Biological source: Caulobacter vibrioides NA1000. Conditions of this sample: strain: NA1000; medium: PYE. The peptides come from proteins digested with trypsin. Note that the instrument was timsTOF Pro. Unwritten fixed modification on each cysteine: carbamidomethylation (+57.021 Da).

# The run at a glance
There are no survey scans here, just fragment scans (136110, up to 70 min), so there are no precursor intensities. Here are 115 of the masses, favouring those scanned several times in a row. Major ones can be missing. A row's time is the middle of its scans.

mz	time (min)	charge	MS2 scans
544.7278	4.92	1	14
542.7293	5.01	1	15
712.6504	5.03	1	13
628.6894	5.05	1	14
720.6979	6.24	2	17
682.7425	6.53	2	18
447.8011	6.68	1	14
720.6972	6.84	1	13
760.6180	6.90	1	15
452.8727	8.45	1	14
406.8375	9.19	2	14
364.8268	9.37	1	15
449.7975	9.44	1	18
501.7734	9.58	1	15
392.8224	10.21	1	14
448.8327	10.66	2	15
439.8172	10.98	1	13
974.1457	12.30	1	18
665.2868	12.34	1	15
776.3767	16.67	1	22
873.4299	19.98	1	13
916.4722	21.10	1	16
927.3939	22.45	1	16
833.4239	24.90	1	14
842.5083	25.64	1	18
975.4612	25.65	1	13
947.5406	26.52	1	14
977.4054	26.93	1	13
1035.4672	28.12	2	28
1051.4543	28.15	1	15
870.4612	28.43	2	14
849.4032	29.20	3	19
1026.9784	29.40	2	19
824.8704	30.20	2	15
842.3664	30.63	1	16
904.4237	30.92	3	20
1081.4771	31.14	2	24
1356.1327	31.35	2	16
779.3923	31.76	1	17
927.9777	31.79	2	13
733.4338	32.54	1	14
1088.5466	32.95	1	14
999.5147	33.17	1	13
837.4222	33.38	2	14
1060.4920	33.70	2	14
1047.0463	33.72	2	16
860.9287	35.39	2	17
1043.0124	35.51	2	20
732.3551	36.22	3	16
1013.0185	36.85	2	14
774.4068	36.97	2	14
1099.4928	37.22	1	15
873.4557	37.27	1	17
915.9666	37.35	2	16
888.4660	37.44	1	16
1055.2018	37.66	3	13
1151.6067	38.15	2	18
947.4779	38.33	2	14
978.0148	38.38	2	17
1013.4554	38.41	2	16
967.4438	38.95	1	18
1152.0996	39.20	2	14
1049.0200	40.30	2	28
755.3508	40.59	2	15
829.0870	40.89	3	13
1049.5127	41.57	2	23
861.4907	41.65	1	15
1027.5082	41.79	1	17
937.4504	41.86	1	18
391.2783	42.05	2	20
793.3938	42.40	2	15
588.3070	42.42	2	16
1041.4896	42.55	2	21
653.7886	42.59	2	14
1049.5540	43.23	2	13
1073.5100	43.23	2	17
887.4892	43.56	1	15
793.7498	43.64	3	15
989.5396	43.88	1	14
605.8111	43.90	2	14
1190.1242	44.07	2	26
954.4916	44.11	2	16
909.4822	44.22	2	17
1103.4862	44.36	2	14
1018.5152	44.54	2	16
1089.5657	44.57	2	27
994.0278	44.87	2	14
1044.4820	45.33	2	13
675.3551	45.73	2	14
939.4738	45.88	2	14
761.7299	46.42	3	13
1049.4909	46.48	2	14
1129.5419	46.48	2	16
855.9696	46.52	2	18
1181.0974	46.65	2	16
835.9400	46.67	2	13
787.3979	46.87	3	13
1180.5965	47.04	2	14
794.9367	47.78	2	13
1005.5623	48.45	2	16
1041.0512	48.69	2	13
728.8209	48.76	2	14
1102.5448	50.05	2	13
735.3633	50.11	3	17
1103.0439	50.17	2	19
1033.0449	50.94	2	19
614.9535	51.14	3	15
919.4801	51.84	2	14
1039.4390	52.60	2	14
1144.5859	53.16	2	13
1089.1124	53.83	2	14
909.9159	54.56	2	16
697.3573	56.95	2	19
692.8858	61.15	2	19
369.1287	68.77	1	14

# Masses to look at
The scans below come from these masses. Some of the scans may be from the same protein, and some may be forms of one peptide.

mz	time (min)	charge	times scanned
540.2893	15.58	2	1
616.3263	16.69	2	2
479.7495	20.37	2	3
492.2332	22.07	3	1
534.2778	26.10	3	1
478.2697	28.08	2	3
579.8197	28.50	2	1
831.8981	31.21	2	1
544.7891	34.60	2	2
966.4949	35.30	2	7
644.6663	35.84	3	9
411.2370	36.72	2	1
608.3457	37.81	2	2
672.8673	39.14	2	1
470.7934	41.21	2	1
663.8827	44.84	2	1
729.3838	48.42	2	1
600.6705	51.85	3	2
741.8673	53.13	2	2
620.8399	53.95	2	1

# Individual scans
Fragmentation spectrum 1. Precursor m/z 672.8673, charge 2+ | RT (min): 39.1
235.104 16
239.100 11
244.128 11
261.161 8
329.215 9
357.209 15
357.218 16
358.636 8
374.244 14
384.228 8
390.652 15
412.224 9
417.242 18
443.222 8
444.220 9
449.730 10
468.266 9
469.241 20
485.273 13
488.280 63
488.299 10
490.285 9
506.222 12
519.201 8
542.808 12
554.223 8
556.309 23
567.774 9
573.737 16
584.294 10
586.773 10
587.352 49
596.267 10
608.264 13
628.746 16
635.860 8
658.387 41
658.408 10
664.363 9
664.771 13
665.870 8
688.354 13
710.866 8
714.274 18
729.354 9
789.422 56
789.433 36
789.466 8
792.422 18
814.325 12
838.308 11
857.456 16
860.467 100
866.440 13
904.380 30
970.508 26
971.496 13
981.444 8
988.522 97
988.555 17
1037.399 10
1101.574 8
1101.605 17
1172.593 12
Assignments: 417.242 [y(3)+] | 488.280 [y(4)+] | 587.352 [y(5)+] | 658.387 [y(6)+] | 789.433 [y(7)+] | 860.467 [y(8)+] | 988.522 [y(9)+] | 1101.605 [y(10)+] | 244.128 [b(3)+] | 357.209 [b(4)+] | 485.273 [b(5)+] | 556.309 [b(6)+] | 857.456 [b(9)+] | 970.508 [y(9)-H2O+] | 971.496 [y(9)-NH3+] | 664.363 [precursor-NH3++]
Sequence: TAAIQAMAVAIRE 99%

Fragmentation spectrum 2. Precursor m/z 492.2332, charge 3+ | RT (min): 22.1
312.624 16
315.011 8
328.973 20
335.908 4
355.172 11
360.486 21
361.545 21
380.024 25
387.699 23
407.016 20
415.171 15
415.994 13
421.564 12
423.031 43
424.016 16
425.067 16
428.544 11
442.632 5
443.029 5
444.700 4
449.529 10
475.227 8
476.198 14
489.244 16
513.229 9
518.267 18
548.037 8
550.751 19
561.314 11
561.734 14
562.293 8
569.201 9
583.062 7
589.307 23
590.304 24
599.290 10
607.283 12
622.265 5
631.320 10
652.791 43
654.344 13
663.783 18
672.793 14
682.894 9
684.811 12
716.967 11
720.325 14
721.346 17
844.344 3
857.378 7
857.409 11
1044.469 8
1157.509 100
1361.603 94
Assignments: 518.267 [y(5)+] | 589.307 [y(6)+] | 857.409 [y(8)+] | 550.751 [y(11)++] | 1157.509 [y(12)+] | 652.791 [y(13)++] | 1361.603 [y(14)+] | 489.244 [b(6)+] | 1044.469 [b(11)+] | 513.229 [y(10)-H2O++] | 672.793 [y(14)-NH3++]
Sequence: IGFGGGEHMASQAGR 99%

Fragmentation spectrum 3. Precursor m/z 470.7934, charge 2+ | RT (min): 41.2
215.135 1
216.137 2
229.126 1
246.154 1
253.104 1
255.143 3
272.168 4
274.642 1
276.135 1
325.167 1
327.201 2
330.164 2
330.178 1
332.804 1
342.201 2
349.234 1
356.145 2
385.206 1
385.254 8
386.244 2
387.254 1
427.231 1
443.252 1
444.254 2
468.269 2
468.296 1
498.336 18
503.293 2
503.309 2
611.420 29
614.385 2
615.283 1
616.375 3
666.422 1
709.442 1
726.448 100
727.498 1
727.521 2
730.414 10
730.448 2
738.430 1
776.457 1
Assignments: 272.168 [y(2)+] | 385.254 [y(3)+] | 498.336 [y(4)+] | 611.420 [y(5)+] | 726.448 [y(6)+] | 215.135 [b(2)+] | 330.164 [b(3)+] | 443.252 [b(4)+] | 255.143 [y(2)-NH3+] | 342.201 [int IDL]
Sequence: TIDLIIPR 99%

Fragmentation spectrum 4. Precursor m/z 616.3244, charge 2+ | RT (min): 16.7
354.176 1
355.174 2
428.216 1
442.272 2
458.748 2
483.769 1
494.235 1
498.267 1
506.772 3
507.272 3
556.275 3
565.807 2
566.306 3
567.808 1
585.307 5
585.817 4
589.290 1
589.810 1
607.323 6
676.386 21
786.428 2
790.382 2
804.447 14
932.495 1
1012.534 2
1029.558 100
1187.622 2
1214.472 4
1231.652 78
Assignments: 442.272 [y(4)+] | 676.386 [y(6)+] | 804.447 [y(7)+] | 932.495 [y(8)+] | 1029.558 [y(9)+] | 565.807 [y(10)++] | 428.216 [b(4)+] | 556.275 [b(5)+] | 790.382 [b(7)+] | 1012.534 [y(9)-NH3+] | 506.772 [y(9)-NH3++] | 607.323 [precursor-H2O++] | 1231.652 [precursor+] | 354.176 [int PQQ] | 507.272 [y(9)-NH3++ isotope]
Sequence: TTPQQPHGPLR 99%

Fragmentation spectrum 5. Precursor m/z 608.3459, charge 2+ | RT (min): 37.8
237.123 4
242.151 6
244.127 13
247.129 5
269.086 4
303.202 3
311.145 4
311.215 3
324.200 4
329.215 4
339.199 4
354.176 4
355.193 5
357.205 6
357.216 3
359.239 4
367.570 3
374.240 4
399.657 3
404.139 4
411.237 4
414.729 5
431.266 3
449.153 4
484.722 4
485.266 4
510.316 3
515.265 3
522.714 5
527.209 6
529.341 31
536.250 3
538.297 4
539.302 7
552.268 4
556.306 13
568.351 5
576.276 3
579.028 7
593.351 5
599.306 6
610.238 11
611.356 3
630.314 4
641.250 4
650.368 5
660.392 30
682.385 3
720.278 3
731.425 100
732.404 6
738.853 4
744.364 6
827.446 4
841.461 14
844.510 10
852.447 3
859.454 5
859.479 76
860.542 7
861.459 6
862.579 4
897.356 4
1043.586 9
Against scan 1, the neutral mass is about 129.04 Da lighter. The peaks in common include that scan's b(3)+, b(4)+, b(5)+ and b(6)+. Shifted by that mass: scan 1's y(4)+ to 359.239 (y(3)+ here), y(6)+ to 529.341 (y(5)+ here), y(7)+ to 660.392 (y(6)+ here), y(8)+ to 731.425 (y(7)+ here), y(9)+ to 859.479 (y(8)+ here).
Assignments: 359.239 [y(3)+] | 529.341 [y(5)+] | 660.392 [y(6)+] | 731.425 [y(7)+] | 859.479 [y(8)+] | 1043.586 [y(10)+] | 244.127 [b(3)+] | 357.216 [b(4)+] | 485.266 [b(5)+] | 556.306 [b(6)+] | 339.199 [b(4)-H2O+] | 538.297 [b(6)-H2O+] | 329.215 [a(4)+] | 242.151 [int IQ]
Sequence: TAAIQAMAVAIR 99%

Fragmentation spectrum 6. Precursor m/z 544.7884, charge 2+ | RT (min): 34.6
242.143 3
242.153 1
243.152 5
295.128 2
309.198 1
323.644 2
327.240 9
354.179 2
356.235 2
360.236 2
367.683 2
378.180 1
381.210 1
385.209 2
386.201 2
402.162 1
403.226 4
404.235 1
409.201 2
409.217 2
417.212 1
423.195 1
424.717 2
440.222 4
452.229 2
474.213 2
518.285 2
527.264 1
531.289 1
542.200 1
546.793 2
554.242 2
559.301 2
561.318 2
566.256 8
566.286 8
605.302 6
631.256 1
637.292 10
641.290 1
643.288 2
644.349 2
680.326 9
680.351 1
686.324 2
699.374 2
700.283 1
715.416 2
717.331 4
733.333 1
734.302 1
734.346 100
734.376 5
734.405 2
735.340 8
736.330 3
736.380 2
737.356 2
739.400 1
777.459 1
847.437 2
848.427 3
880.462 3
Assignments: 295.128 [y(2)+] | 566.256 [y(4)+] | 637.292 [y(5)+] | 734.346 [y(6)+] | 847.437 [y(7)+] | 440.222 [int PADR]
Sequence: AGLLPADRFE 99%

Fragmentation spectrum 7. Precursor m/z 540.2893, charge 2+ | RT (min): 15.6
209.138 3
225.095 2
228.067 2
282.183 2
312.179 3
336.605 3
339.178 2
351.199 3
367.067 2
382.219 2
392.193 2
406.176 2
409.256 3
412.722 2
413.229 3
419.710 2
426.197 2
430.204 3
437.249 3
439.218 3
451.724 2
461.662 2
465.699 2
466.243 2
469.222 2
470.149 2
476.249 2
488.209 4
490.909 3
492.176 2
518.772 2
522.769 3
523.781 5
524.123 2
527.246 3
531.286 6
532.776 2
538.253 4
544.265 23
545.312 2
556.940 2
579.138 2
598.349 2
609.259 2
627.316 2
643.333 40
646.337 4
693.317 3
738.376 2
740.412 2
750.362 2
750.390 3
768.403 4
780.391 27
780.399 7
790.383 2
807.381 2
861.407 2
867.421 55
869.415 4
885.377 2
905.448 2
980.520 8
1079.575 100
Assignments: 312.179 [y(2)+] | 413.229 [y(3)+] | 544.265 [y(4)+] | 643.333 [y(5)+] | 780.391 [y(6)+] | 867.421 [y(7)+] | 980.520 [y(8)+] | 437.249 [b(4)+] | 768.403 [b(7)+] | 527.246 [y(4)-NH3+] | 282.183 [b(3)-H2O+] | 750.390 [b(7)-H2O+] | 409.256 [a(4)+] | 740.412 [a(7)+] | 531.286 [precursor-H2O++] | 1079.575 [precursor+] | 469.222 [int HVMT]
Sequence: VLSHVMTHR 99%

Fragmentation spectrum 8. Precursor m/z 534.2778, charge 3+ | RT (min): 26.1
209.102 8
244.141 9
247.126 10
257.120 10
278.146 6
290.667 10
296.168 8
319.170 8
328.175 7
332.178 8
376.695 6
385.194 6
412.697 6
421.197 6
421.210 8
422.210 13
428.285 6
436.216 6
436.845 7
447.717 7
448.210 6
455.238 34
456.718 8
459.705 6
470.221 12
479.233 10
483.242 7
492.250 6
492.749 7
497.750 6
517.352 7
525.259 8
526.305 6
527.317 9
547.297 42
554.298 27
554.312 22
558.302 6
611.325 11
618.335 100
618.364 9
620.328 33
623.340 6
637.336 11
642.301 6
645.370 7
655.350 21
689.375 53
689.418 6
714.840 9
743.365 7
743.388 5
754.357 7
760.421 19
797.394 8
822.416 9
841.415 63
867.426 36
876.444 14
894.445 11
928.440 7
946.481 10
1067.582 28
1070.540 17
Assignments: 547.297 [y(4)+] | 618.335 [y(5)+] | 689.375 [y(6)+] | 760.421 [y(7)+] | 946.481 [y(9)+] | 244.141 [b(2)+] | 455.238 [b(4)+] | 554.298 [b(5)+] | 655.350 [b(6)+] | 328.175 [b(6)++] | 841.415 [b(8)+] | 421.210 [b(8)++] | 492.250 [b(10)++] | 209.102 [y(3)-NH3++] | 743.388 [y(7)-NH3+] | 637.336 [b(6)-H2O+] | 319.170 [b(6)-H2O++] | 412.697 [b(8)-NH3++] | 894.445 [b(9)-H2O+] | 447.717 [b(9)-H2O++] | 448.210 [b(9)-NH3++] | 483.242 [b(10)-H2O++] | 526.305 [a(5)+] | 492.749 [b(10)++ isotope]
Sequence: SRPNVTADAAALCVR 99%

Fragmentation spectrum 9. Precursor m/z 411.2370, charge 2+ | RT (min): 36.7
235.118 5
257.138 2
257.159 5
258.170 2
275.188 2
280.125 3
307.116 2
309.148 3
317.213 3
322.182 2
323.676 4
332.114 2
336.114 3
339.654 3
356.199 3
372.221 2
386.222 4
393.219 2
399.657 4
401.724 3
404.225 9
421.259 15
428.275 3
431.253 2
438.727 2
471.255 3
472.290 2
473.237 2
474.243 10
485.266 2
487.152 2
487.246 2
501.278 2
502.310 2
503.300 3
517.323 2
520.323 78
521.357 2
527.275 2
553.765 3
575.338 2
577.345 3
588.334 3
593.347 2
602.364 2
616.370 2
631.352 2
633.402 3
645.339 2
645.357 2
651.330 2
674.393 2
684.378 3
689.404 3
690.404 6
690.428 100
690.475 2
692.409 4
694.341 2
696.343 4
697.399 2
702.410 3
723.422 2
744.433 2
Assignments: 421.259 [y(3)+] | 520.323 [y(4)+] | 633.402 [y(5)+] | 317.213 [y(5)++] | 690.428 [y(6)+] | 257.159 [y(2)-NH3+] | 404.225 [y(3)-NH3+] | 502.310 [y(4)-H2O+] | 503.300 [y(4)-NH3+] | 616.370 [y(5)-NH3+]
Sequence: MGIVFVR 95%

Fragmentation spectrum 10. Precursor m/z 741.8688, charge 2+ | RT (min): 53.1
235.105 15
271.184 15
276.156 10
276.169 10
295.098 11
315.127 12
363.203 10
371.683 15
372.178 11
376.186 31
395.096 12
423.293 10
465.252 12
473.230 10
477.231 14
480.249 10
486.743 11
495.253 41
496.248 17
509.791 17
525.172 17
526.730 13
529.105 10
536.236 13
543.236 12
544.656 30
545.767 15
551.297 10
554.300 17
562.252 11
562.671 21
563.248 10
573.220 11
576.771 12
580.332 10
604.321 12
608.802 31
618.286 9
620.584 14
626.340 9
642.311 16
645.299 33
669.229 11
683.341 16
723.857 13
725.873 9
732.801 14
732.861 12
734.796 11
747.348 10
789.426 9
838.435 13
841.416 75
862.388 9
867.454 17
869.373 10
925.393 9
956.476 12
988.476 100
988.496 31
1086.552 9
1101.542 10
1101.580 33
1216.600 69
Assignments: 495.253 [y(4)+] | 642.311 [y(5)+] | 838.435 [y(7)+] | 645.299 [b(6)+] | 371.683 [b(7)++] | 841.416 [b(8)+] | 988.496 [b(9)+] | 1101.580 [b(10)+] | 551.297 [b(10)++] | 1216.600 [b(11)+] | 608.802 [b(11)++] | 477.231 [y(4)-H2O+] | 732.861 [precursor-H2O++] | 376.186 [int FLD]
Sequence: KLGDCAPVFLDFT 99%

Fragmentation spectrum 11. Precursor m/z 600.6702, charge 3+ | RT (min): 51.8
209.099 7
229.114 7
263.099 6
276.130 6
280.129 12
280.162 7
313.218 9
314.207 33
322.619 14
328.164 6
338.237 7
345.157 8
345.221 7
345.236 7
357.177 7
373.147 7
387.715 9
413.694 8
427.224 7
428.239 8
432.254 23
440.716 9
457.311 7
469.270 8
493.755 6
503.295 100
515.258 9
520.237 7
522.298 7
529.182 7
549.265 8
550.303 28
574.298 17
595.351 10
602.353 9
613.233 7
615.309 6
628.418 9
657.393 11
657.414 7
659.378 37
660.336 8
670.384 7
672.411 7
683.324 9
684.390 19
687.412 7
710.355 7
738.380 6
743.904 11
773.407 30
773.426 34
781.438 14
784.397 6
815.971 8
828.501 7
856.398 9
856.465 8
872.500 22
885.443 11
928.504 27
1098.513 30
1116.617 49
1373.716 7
Assignments: 345.221 [y(3)+] | 432.254 [y(4)+] | 503.295 [y(5)+] | 602.353 [y(6)+] | 659.378 [y(7)+] | 773.426 [y(8)+] | 872.500 [y(9)+] | 1116.617 [y(11)+] | 1373.716 [y(14)+] | 743.904 [y(15)++] | 314.207 [b(3)+] | 684.390 [b(7)+] | 781.438 [b(8)+] | 928.504 [b(9)+] | 428.239 [y(9)-NH3++] | 550.303 [y(11)-NH3++] | 515.258 [int PFVNG]
Sequence: TLVIGAEPFVNGVASAVR 99%

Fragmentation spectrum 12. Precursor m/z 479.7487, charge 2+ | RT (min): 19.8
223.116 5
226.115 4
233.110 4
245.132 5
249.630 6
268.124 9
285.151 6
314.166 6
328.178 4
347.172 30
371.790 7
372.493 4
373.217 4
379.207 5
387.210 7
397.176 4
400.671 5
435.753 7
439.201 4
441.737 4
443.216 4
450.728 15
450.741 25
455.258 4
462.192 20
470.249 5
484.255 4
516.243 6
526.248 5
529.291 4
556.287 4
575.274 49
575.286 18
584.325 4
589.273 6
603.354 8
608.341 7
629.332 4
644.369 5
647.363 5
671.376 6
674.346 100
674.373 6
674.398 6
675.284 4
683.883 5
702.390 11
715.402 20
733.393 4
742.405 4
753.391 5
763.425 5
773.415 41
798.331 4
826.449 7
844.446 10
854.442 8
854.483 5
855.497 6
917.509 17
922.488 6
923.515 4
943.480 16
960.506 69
Assignments: 347.172 [y(3)+] | 462.192 [y(4)+] | 575.274 [y(5)+] | 674.346 [y(6)+] | 773.415 [y(7)+] | 387.210 [y(7)++] | 844.446 [y(8)+] | 285.151 [b(3)+] | 826.449 [y(8)-H2O+] | 268.124 [b(3)-NH3+]
Sequence: NAVVIDGDR 99%

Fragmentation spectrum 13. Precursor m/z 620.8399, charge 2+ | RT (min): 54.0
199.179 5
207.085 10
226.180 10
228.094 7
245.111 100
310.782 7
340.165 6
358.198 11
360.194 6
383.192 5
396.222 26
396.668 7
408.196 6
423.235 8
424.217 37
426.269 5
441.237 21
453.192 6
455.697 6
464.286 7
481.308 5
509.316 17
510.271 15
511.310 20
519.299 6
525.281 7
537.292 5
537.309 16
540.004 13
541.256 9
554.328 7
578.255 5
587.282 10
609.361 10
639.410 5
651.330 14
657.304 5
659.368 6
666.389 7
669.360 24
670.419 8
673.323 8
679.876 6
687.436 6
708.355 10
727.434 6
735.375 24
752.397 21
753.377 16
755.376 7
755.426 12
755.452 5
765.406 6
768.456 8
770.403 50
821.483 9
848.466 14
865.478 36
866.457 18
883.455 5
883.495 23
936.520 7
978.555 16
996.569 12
Assignments: 245.111 [y(2)+] | 358.198 [y(3)+] | 441.237 [b(4)+] | 554.328 [b(5)+] | 669.360 [b(6)+] | 770.403 [b(7)+] | 883.495 [b(8)+] | 996.569 [b(9)+] | 423.235 [b(4)-H2O+] | 424.217 [b(4)-NH3+] | 537.309 [b(5)-NH3+] | 752.397 [b(7)-H2O+] | 753.377 [b(7)-NH3+] | 865.478 [b(8)-H2O+] | 866.457 [b(8)-NH3+] | 978.555 [b(9)-H2O+] | 426.269 [int QALL]
Sequence: QQALLDTLLPE 99%

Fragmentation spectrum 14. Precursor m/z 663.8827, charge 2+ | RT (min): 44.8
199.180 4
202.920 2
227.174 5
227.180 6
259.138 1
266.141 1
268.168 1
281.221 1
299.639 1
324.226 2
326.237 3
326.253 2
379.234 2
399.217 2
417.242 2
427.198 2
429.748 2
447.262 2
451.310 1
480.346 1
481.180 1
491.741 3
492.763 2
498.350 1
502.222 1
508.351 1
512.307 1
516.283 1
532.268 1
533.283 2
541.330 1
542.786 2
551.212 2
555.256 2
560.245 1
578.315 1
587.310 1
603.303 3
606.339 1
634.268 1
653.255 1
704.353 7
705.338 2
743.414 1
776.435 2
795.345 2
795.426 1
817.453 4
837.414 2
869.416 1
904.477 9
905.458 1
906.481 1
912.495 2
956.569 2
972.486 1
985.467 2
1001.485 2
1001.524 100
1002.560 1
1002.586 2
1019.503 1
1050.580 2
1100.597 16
Assignments: 417.242 [y(3)+] | 532.268 [y(4)+] | 603.303 [y(5)+] | 704.353 [y(6)+] | 817.453 [y(7)+] | 904.477 [y(8)+] | 1001.524 [y(9)+] | 1100.597 [y(10)+] | 227.174 [b(2)+] | 326.237 [b(3)+] | 199.180 [a(2)+]
Sequence: LLVPSLTADRLE 99%

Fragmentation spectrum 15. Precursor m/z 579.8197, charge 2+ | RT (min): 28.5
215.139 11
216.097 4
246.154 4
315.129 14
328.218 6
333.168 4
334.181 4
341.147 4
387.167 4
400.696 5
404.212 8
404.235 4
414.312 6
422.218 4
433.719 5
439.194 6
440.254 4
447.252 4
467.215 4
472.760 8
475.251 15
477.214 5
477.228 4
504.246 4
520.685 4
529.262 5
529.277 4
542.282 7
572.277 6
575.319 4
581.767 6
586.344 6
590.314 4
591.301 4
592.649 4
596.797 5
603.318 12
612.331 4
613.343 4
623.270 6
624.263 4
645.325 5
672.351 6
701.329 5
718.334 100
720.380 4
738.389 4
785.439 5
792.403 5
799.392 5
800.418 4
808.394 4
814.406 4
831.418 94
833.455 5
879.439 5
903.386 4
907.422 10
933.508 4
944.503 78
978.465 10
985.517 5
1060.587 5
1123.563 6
Assignments: 404.212 [y(4)+] | 475.251 [y(5)+] | 603.318 [y(6)+] | 718.334 [y(7)+] | 831.418 [y(8)+] | 944.503 [y(9)+] | 472.760 [y(9)++] | 215.139 [b(2)+] | 328.218 [b(3)+] | 315.129 [int DQA]
Sequence: TLLIDQAAADK 99%

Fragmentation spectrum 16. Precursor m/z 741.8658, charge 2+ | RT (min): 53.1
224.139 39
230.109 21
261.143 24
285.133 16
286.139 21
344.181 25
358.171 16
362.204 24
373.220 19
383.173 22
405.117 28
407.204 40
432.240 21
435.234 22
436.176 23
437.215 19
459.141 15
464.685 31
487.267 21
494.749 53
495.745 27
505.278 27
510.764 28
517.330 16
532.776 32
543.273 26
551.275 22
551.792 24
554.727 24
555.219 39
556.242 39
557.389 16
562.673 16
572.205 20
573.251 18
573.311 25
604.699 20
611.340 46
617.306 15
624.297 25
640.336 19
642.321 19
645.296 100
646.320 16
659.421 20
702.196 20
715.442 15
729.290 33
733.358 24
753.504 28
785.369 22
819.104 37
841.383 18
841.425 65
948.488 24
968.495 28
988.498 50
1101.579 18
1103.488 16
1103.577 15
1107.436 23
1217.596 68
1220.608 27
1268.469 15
Same precursor as scan 10 and at about the same time. Shared peaks include scan 10's b(6)+, b(8)+, b(9)+, b(10)+ and y(5)+.
Assignments: 642.321 [y(5)+] | 645.296 [b(6)+] | 841.425 [b(8)+] | 988.498 [b(9)+] | 494.749 [b(9)++] | 1101.579 [b(10)+] | 624.297 [y(5)-H2O+] | 617.306 [a(6)+] | 733.358 [precursor-NH3++] | 286.139 [int LGD]
Sequence: KLGDCAPVFLDFT 55%

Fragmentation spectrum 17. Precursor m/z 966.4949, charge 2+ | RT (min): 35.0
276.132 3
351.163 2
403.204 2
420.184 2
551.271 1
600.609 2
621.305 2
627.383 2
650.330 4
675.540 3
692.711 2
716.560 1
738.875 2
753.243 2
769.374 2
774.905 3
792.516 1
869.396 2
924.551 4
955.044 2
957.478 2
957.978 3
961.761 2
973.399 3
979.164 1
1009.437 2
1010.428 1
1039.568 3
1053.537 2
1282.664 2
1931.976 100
Assignments: 627.383 [y(5)+] | 924.551 [y(8)+] | 1039.568 [y(9)+] | 1282.664 [y(11)+] | 738.875 [y(13)++] | 650.330 [b(7)+] | 957.978 [precursor-NH3++] | 1931.976 [precursor+]
Sequence: EAIAAGHDQDPSIPLELR 90%

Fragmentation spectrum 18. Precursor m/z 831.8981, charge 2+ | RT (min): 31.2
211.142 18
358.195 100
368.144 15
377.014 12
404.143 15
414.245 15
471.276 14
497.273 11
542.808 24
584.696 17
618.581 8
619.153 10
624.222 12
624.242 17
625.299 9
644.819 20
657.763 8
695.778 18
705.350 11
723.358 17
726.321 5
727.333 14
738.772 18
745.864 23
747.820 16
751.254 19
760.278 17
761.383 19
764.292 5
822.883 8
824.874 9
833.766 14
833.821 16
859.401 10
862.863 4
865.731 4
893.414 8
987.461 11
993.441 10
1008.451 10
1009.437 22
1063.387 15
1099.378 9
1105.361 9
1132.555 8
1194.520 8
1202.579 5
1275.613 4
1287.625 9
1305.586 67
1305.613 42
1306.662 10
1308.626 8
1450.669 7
Assignments: 358.195 [y(3)+] | 471.276 [y(4)+] | 893.414 [b(9)+] | 1008.451 [b(10)+] | 1305.613 [b(13)+] | 723.358 [y(14)-NH3++] | 822.883 [precursor-H2O++]
Sequence: EAIAAGHDQDPSIPLE 50%

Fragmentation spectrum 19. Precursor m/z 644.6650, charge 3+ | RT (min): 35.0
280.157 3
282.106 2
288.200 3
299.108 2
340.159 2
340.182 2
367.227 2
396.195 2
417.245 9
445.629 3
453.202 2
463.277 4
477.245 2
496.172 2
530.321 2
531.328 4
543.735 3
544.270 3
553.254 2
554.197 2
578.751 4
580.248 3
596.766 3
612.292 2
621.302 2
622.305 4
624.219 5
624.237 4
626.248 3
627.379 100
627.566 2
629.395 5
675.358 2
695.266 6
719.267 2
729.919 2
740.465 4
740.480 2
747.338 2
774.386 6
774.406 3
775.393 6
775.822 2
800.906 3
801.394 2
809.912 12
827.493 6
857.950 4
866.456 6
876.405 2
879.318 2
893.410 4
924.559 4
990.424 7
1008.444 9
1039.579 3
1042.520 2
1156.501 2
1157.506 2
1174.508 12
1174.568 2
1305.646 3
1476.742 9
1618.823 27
The same neutral mass as scan 17, at another charge and at about the same time. The peaks in common include that scan's y(5)+, y(8)+ and y(9)+.
Assignments: 288.200 [y(2)+] | 417.245 [y(3)+] | 530.321 [y(4)+] | 627.379 [y(5)+] | 740.465 [y(6)+] | 827.493 [y(7)+] | 924.559 [y(8)+] | 1039.579 [y(9)+] | 1476.742 [y(13)+] | 774.386 [y(14)++] | 1618.823 [y(15)+] | 809.912 [y(15)++] | 866.456 [y(16)++] | 893.410 [b(9)+] | 1008.444 [b(10)+] | 553.254 [b(11)++] | 596.766 [b(12)++] | 800.906 [y(15)-H2O++] | 801.394 [y(15)-NH3++] | 857.950 [y(16)-NH3++] | 747.338 [b(8)-H2O+] | 990.424 [b(10)-H2O+] | 1174.508 [b(12)-H2O+]
Sequence: EAIAAGHDQDPSIPLELR 99%

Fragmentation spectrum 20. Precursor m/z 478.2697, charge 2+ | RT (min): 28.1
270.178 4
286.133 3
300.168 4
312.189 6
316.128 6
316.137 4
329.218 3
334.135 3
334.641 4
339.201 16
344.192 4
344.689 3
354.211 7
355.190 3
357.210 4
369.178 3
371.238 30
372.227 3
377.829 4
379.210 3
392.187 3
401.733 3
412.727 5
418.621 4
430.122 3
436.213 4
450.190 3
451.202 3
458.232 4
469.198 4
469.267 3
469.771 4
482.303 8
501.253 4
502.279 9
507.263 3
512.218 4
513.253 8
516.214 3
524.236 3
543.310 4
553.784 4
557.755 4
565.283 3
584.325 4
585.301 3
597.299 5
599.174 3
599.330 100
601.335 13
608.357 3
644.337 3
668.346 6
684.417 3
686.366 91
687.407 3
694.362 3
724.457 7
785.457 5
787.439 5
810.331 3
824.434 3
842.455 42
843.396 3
Assignments: 371.238 [y(3)+] | 502.279 [y(4)+] | 599.330 [y(5)+] | 300.168 [y(5)++] | 686.366 [y(6)+] | 842.455 [y(8)+] | 270.178 [b(3)+] | 357.210 [b(4)+] | 585.301 [b(6)+] | 354.211 [y(3)-NH3+] | 668.346 [y(6)-H2O+] | 824.434 [y(8)-H2O+] | 412.727 [y(8)-H2O++] | 339.201 [b(4)-H2O+] | 329.218 [a(4)+] | 469.267 [precursor-H2O++] | 316.128 [int SPM]
Sequence: LGVSPMPVR 99%

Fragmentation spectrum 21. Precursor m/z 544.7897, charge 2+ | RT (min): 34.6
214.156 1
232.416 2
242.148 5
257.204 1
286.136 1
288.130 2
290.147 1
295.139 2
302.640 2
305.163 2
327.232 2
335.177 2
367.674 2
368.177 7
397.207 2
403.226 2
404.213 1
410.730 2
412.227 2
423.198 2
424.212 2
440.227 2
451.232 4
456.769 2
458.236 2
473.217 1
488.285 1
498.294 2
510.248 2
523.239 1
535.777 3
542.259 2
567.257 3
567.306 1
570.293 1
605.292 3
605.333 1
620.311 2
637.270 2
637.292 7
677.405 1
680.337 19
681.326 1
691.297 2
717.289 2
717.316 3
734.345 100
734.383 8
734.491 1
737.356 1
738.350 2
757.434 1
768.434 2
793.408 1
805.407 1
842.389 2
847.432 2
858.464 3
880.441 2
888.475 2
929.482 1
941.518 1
The same precursor as scan 6 and at about the same time. Shared peaks include that scan's y(5)+, y(6)+ and y(7)+.
Assignments: 451.232 [y(3)+] | 637.292 [y(5)+] | 734.345 [y(6)+] | 367.674 [y(6)++] | 847.432 [y(7)+] | 424.212 [y(7)++] | 242.148 [b(3)+] | 941.518 [b(9)+] | 717.316 [y(6)-NH3+] | 214.156 [a(3)+] | 535.777 [precursor-H2O++] | 397.207 [int LPAD] | 440.227 [int PADR]
Sequence: AGLLPADRFE 98%

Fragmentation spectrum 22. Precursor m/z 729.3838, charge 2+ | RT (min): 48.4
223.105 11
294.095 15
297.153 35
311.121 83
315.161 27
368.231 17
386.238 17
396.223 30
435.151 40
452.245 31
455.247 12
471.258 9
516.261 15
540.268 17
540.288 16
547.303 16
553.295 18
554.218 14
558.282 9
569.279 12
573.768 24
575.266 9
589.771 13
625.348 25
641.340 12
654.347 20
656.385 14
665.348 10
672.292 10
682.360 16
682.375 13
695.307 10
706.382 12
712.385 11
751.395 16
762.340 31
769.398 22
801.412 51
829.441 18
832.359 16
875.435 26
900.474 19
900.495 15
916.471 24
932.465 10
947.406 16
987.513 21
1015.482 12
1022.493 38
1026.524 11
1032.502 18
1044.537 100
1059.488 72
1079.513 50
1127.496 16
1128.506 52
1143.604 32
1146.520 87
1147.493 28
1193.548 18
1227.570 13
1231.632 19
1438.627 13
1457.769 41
Assignments: 452.245 [y(4)+] | 553.295 [y(5)+] | 654.347 [y(6)+] | 801.412 [y(7)+] | 900.474 [y(8)+] | 987.513 [y(9)+] | 1044.537 [y(10)+] | 1143.604 [y(11)+] | 665.348 [y(13)++] | 315.161 [b(4)+] | 471.258 [b(6)+] | 558.282 [b(7)+] | 1026.524 [y(10)-H2O+] | 297.153 [b(4)-H2O+] | 396.223 [b(5)-H2O+] | 540.268 [b(7)-H2O+]
Sequence: AGVSVGSVFTTFASK 99%

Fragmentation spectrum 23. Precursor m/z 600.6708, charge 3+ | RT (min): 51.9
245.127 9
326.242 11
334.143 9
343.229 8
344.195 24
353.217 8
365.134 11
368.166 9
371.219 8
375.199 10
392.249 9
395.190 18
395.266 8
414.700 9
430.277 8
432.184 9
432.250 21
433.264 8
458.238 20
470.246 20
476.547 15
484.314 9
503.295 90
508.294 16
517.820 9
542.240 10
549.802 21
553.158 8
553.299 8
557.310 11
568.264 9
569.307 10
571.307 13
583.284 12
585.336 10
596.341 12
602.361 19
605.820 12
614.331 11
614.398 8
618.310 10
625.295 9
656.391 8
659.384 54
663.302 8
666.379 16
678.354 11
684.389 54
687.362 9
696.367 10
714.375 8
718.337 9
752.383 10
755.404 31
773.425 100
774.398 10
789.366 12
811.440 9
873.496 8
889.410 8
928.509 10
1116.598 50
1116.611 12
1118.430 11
Same precursor as scan 11 and at about the same time. The peaks in common include that scan's b(7)+, b(9)+, y(4)+, y(5)+, y(6)+, y(7)+, y(8)+ and y(11)+.
Assignments: 432.250 [y(4)+] | 503.295 [y(5)+] | 602.361 [y(6)+] | 659.384 [y(7)+] | 773.425 [y(8)+] | 1116.611 [y(11)+] | 687.362 [y(14)++] | 484.314 [b(5)+] | 684.389 [b(7)+] | 928.509 [b(9)+] | 585.336 [y(6)-NH3+] | 755.404 [y(8)-H2O+] | 549.802 [y(11)-H2O++] | 614.331 [y(12)-H2O++] | 678.354 [y(14)-H2O++] | 666.379 [b(7)-H2O+] | 245.127 [int PF] | 326.242 [int LVI] | 344.195 [int PFV] | 458.238 [int PFVN]
Sequence: TLVIGAEPFVNGVASAVR 99%

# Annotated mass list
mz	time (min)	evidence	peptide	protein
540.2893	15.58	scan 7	VLSHVMTHR	TetR family transcriptional regulator (A0A0H3C5I9)
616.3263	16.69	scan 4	TTPQQPHGPLR	trmB
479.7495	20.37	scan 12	NAVVIDGDR	lpxC
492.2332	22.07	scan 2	IGFGGGEHMASQAGR	trmB
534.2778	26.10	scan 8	SRPNVTADAAALCVR	proA
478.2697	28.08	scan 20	LGVSPMPVR	GntR-family transcriptional regulator (A0A0H3CBW0)
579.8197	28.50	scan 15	TLLIDQAAADK	proA
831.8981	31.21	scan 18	EAIAAGHDQDPSIPLE (only a guess)	DUF924 domain-containing protein (A0A0H3CA39), if the peptide is right
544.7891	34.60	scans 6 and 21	AGLLPADRFE	lpxC
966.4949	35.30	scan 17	EAIAAGHDQDPSIPLELR	DUF924 domain-containing protein (A0A0H3CA39)
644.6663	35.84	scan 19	EAIAAGHDQDPSIPLELR	DUF924 domain-containing protein (A0A0H3CA39)
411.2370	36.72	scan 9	MGIVFVR	lpxC
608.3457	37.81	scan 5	TAAIQAMAVAIR	proA
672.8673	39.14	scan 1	TAAIQAMAVAIRE	proA
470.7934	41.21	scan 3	TIDLIIPR	proA
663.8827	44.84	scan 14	LLVPSLTADRLE	GntR-family transcriptional regulator (A0A0H3CBW0)
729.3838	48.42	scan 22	AGVSVGSVFTTFASK	TetR family transcriptional regulator (A0A0H3C5I9)
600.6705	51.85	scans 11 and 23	TLVIGAEPFVNGVASAVR	trmB
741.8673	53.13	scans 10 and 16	KLGDCAPVFLDFT	trmB
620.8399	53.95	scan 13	QQALLDTLLPE	trmB

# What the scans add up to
- Scans 1, 3, 5, 8 and 15: 5 peptides of Gamma-glutamyl phosphate reductase (proA, Q9A2X6). These scans cover residues 24-36, 120-134, 193-200 and 258-268 of its 413 residues.
- Scans 2, 4, 10, 11, 13 and 23: 5 peptides of tRNA (guanine-N(7)-)-methyltransferase (trmB, B8GX04). These scans cover residues 2-12, 26-36, 60-74, 78-95 and 212-224 of its 226 residues. Scan 16 may belong here too.
- Scans 6, 9, 12 and 21: 3 peptides of UDP-3-O-acyl-N-acetylglucosamine deacetylase (lpxC, A0A0H3C9F2). These scans cover residues 39-45, 150-159 and 217-225 of its 298 residues.
- Scans 7 and 22: 2 peptides of TetR family transcriptional regulator (CCNA_00770, A0A0H3C5I9). These scans cover residues 40-54 and 57-65 of its 202 residues.
- Scans 14 and 20: 2 peptides of GntR-family transcriptional regulator (CCNA_03244, A0A0H3CBW0). These scans cover residues 45-53 and 74-85 of its 223 residues.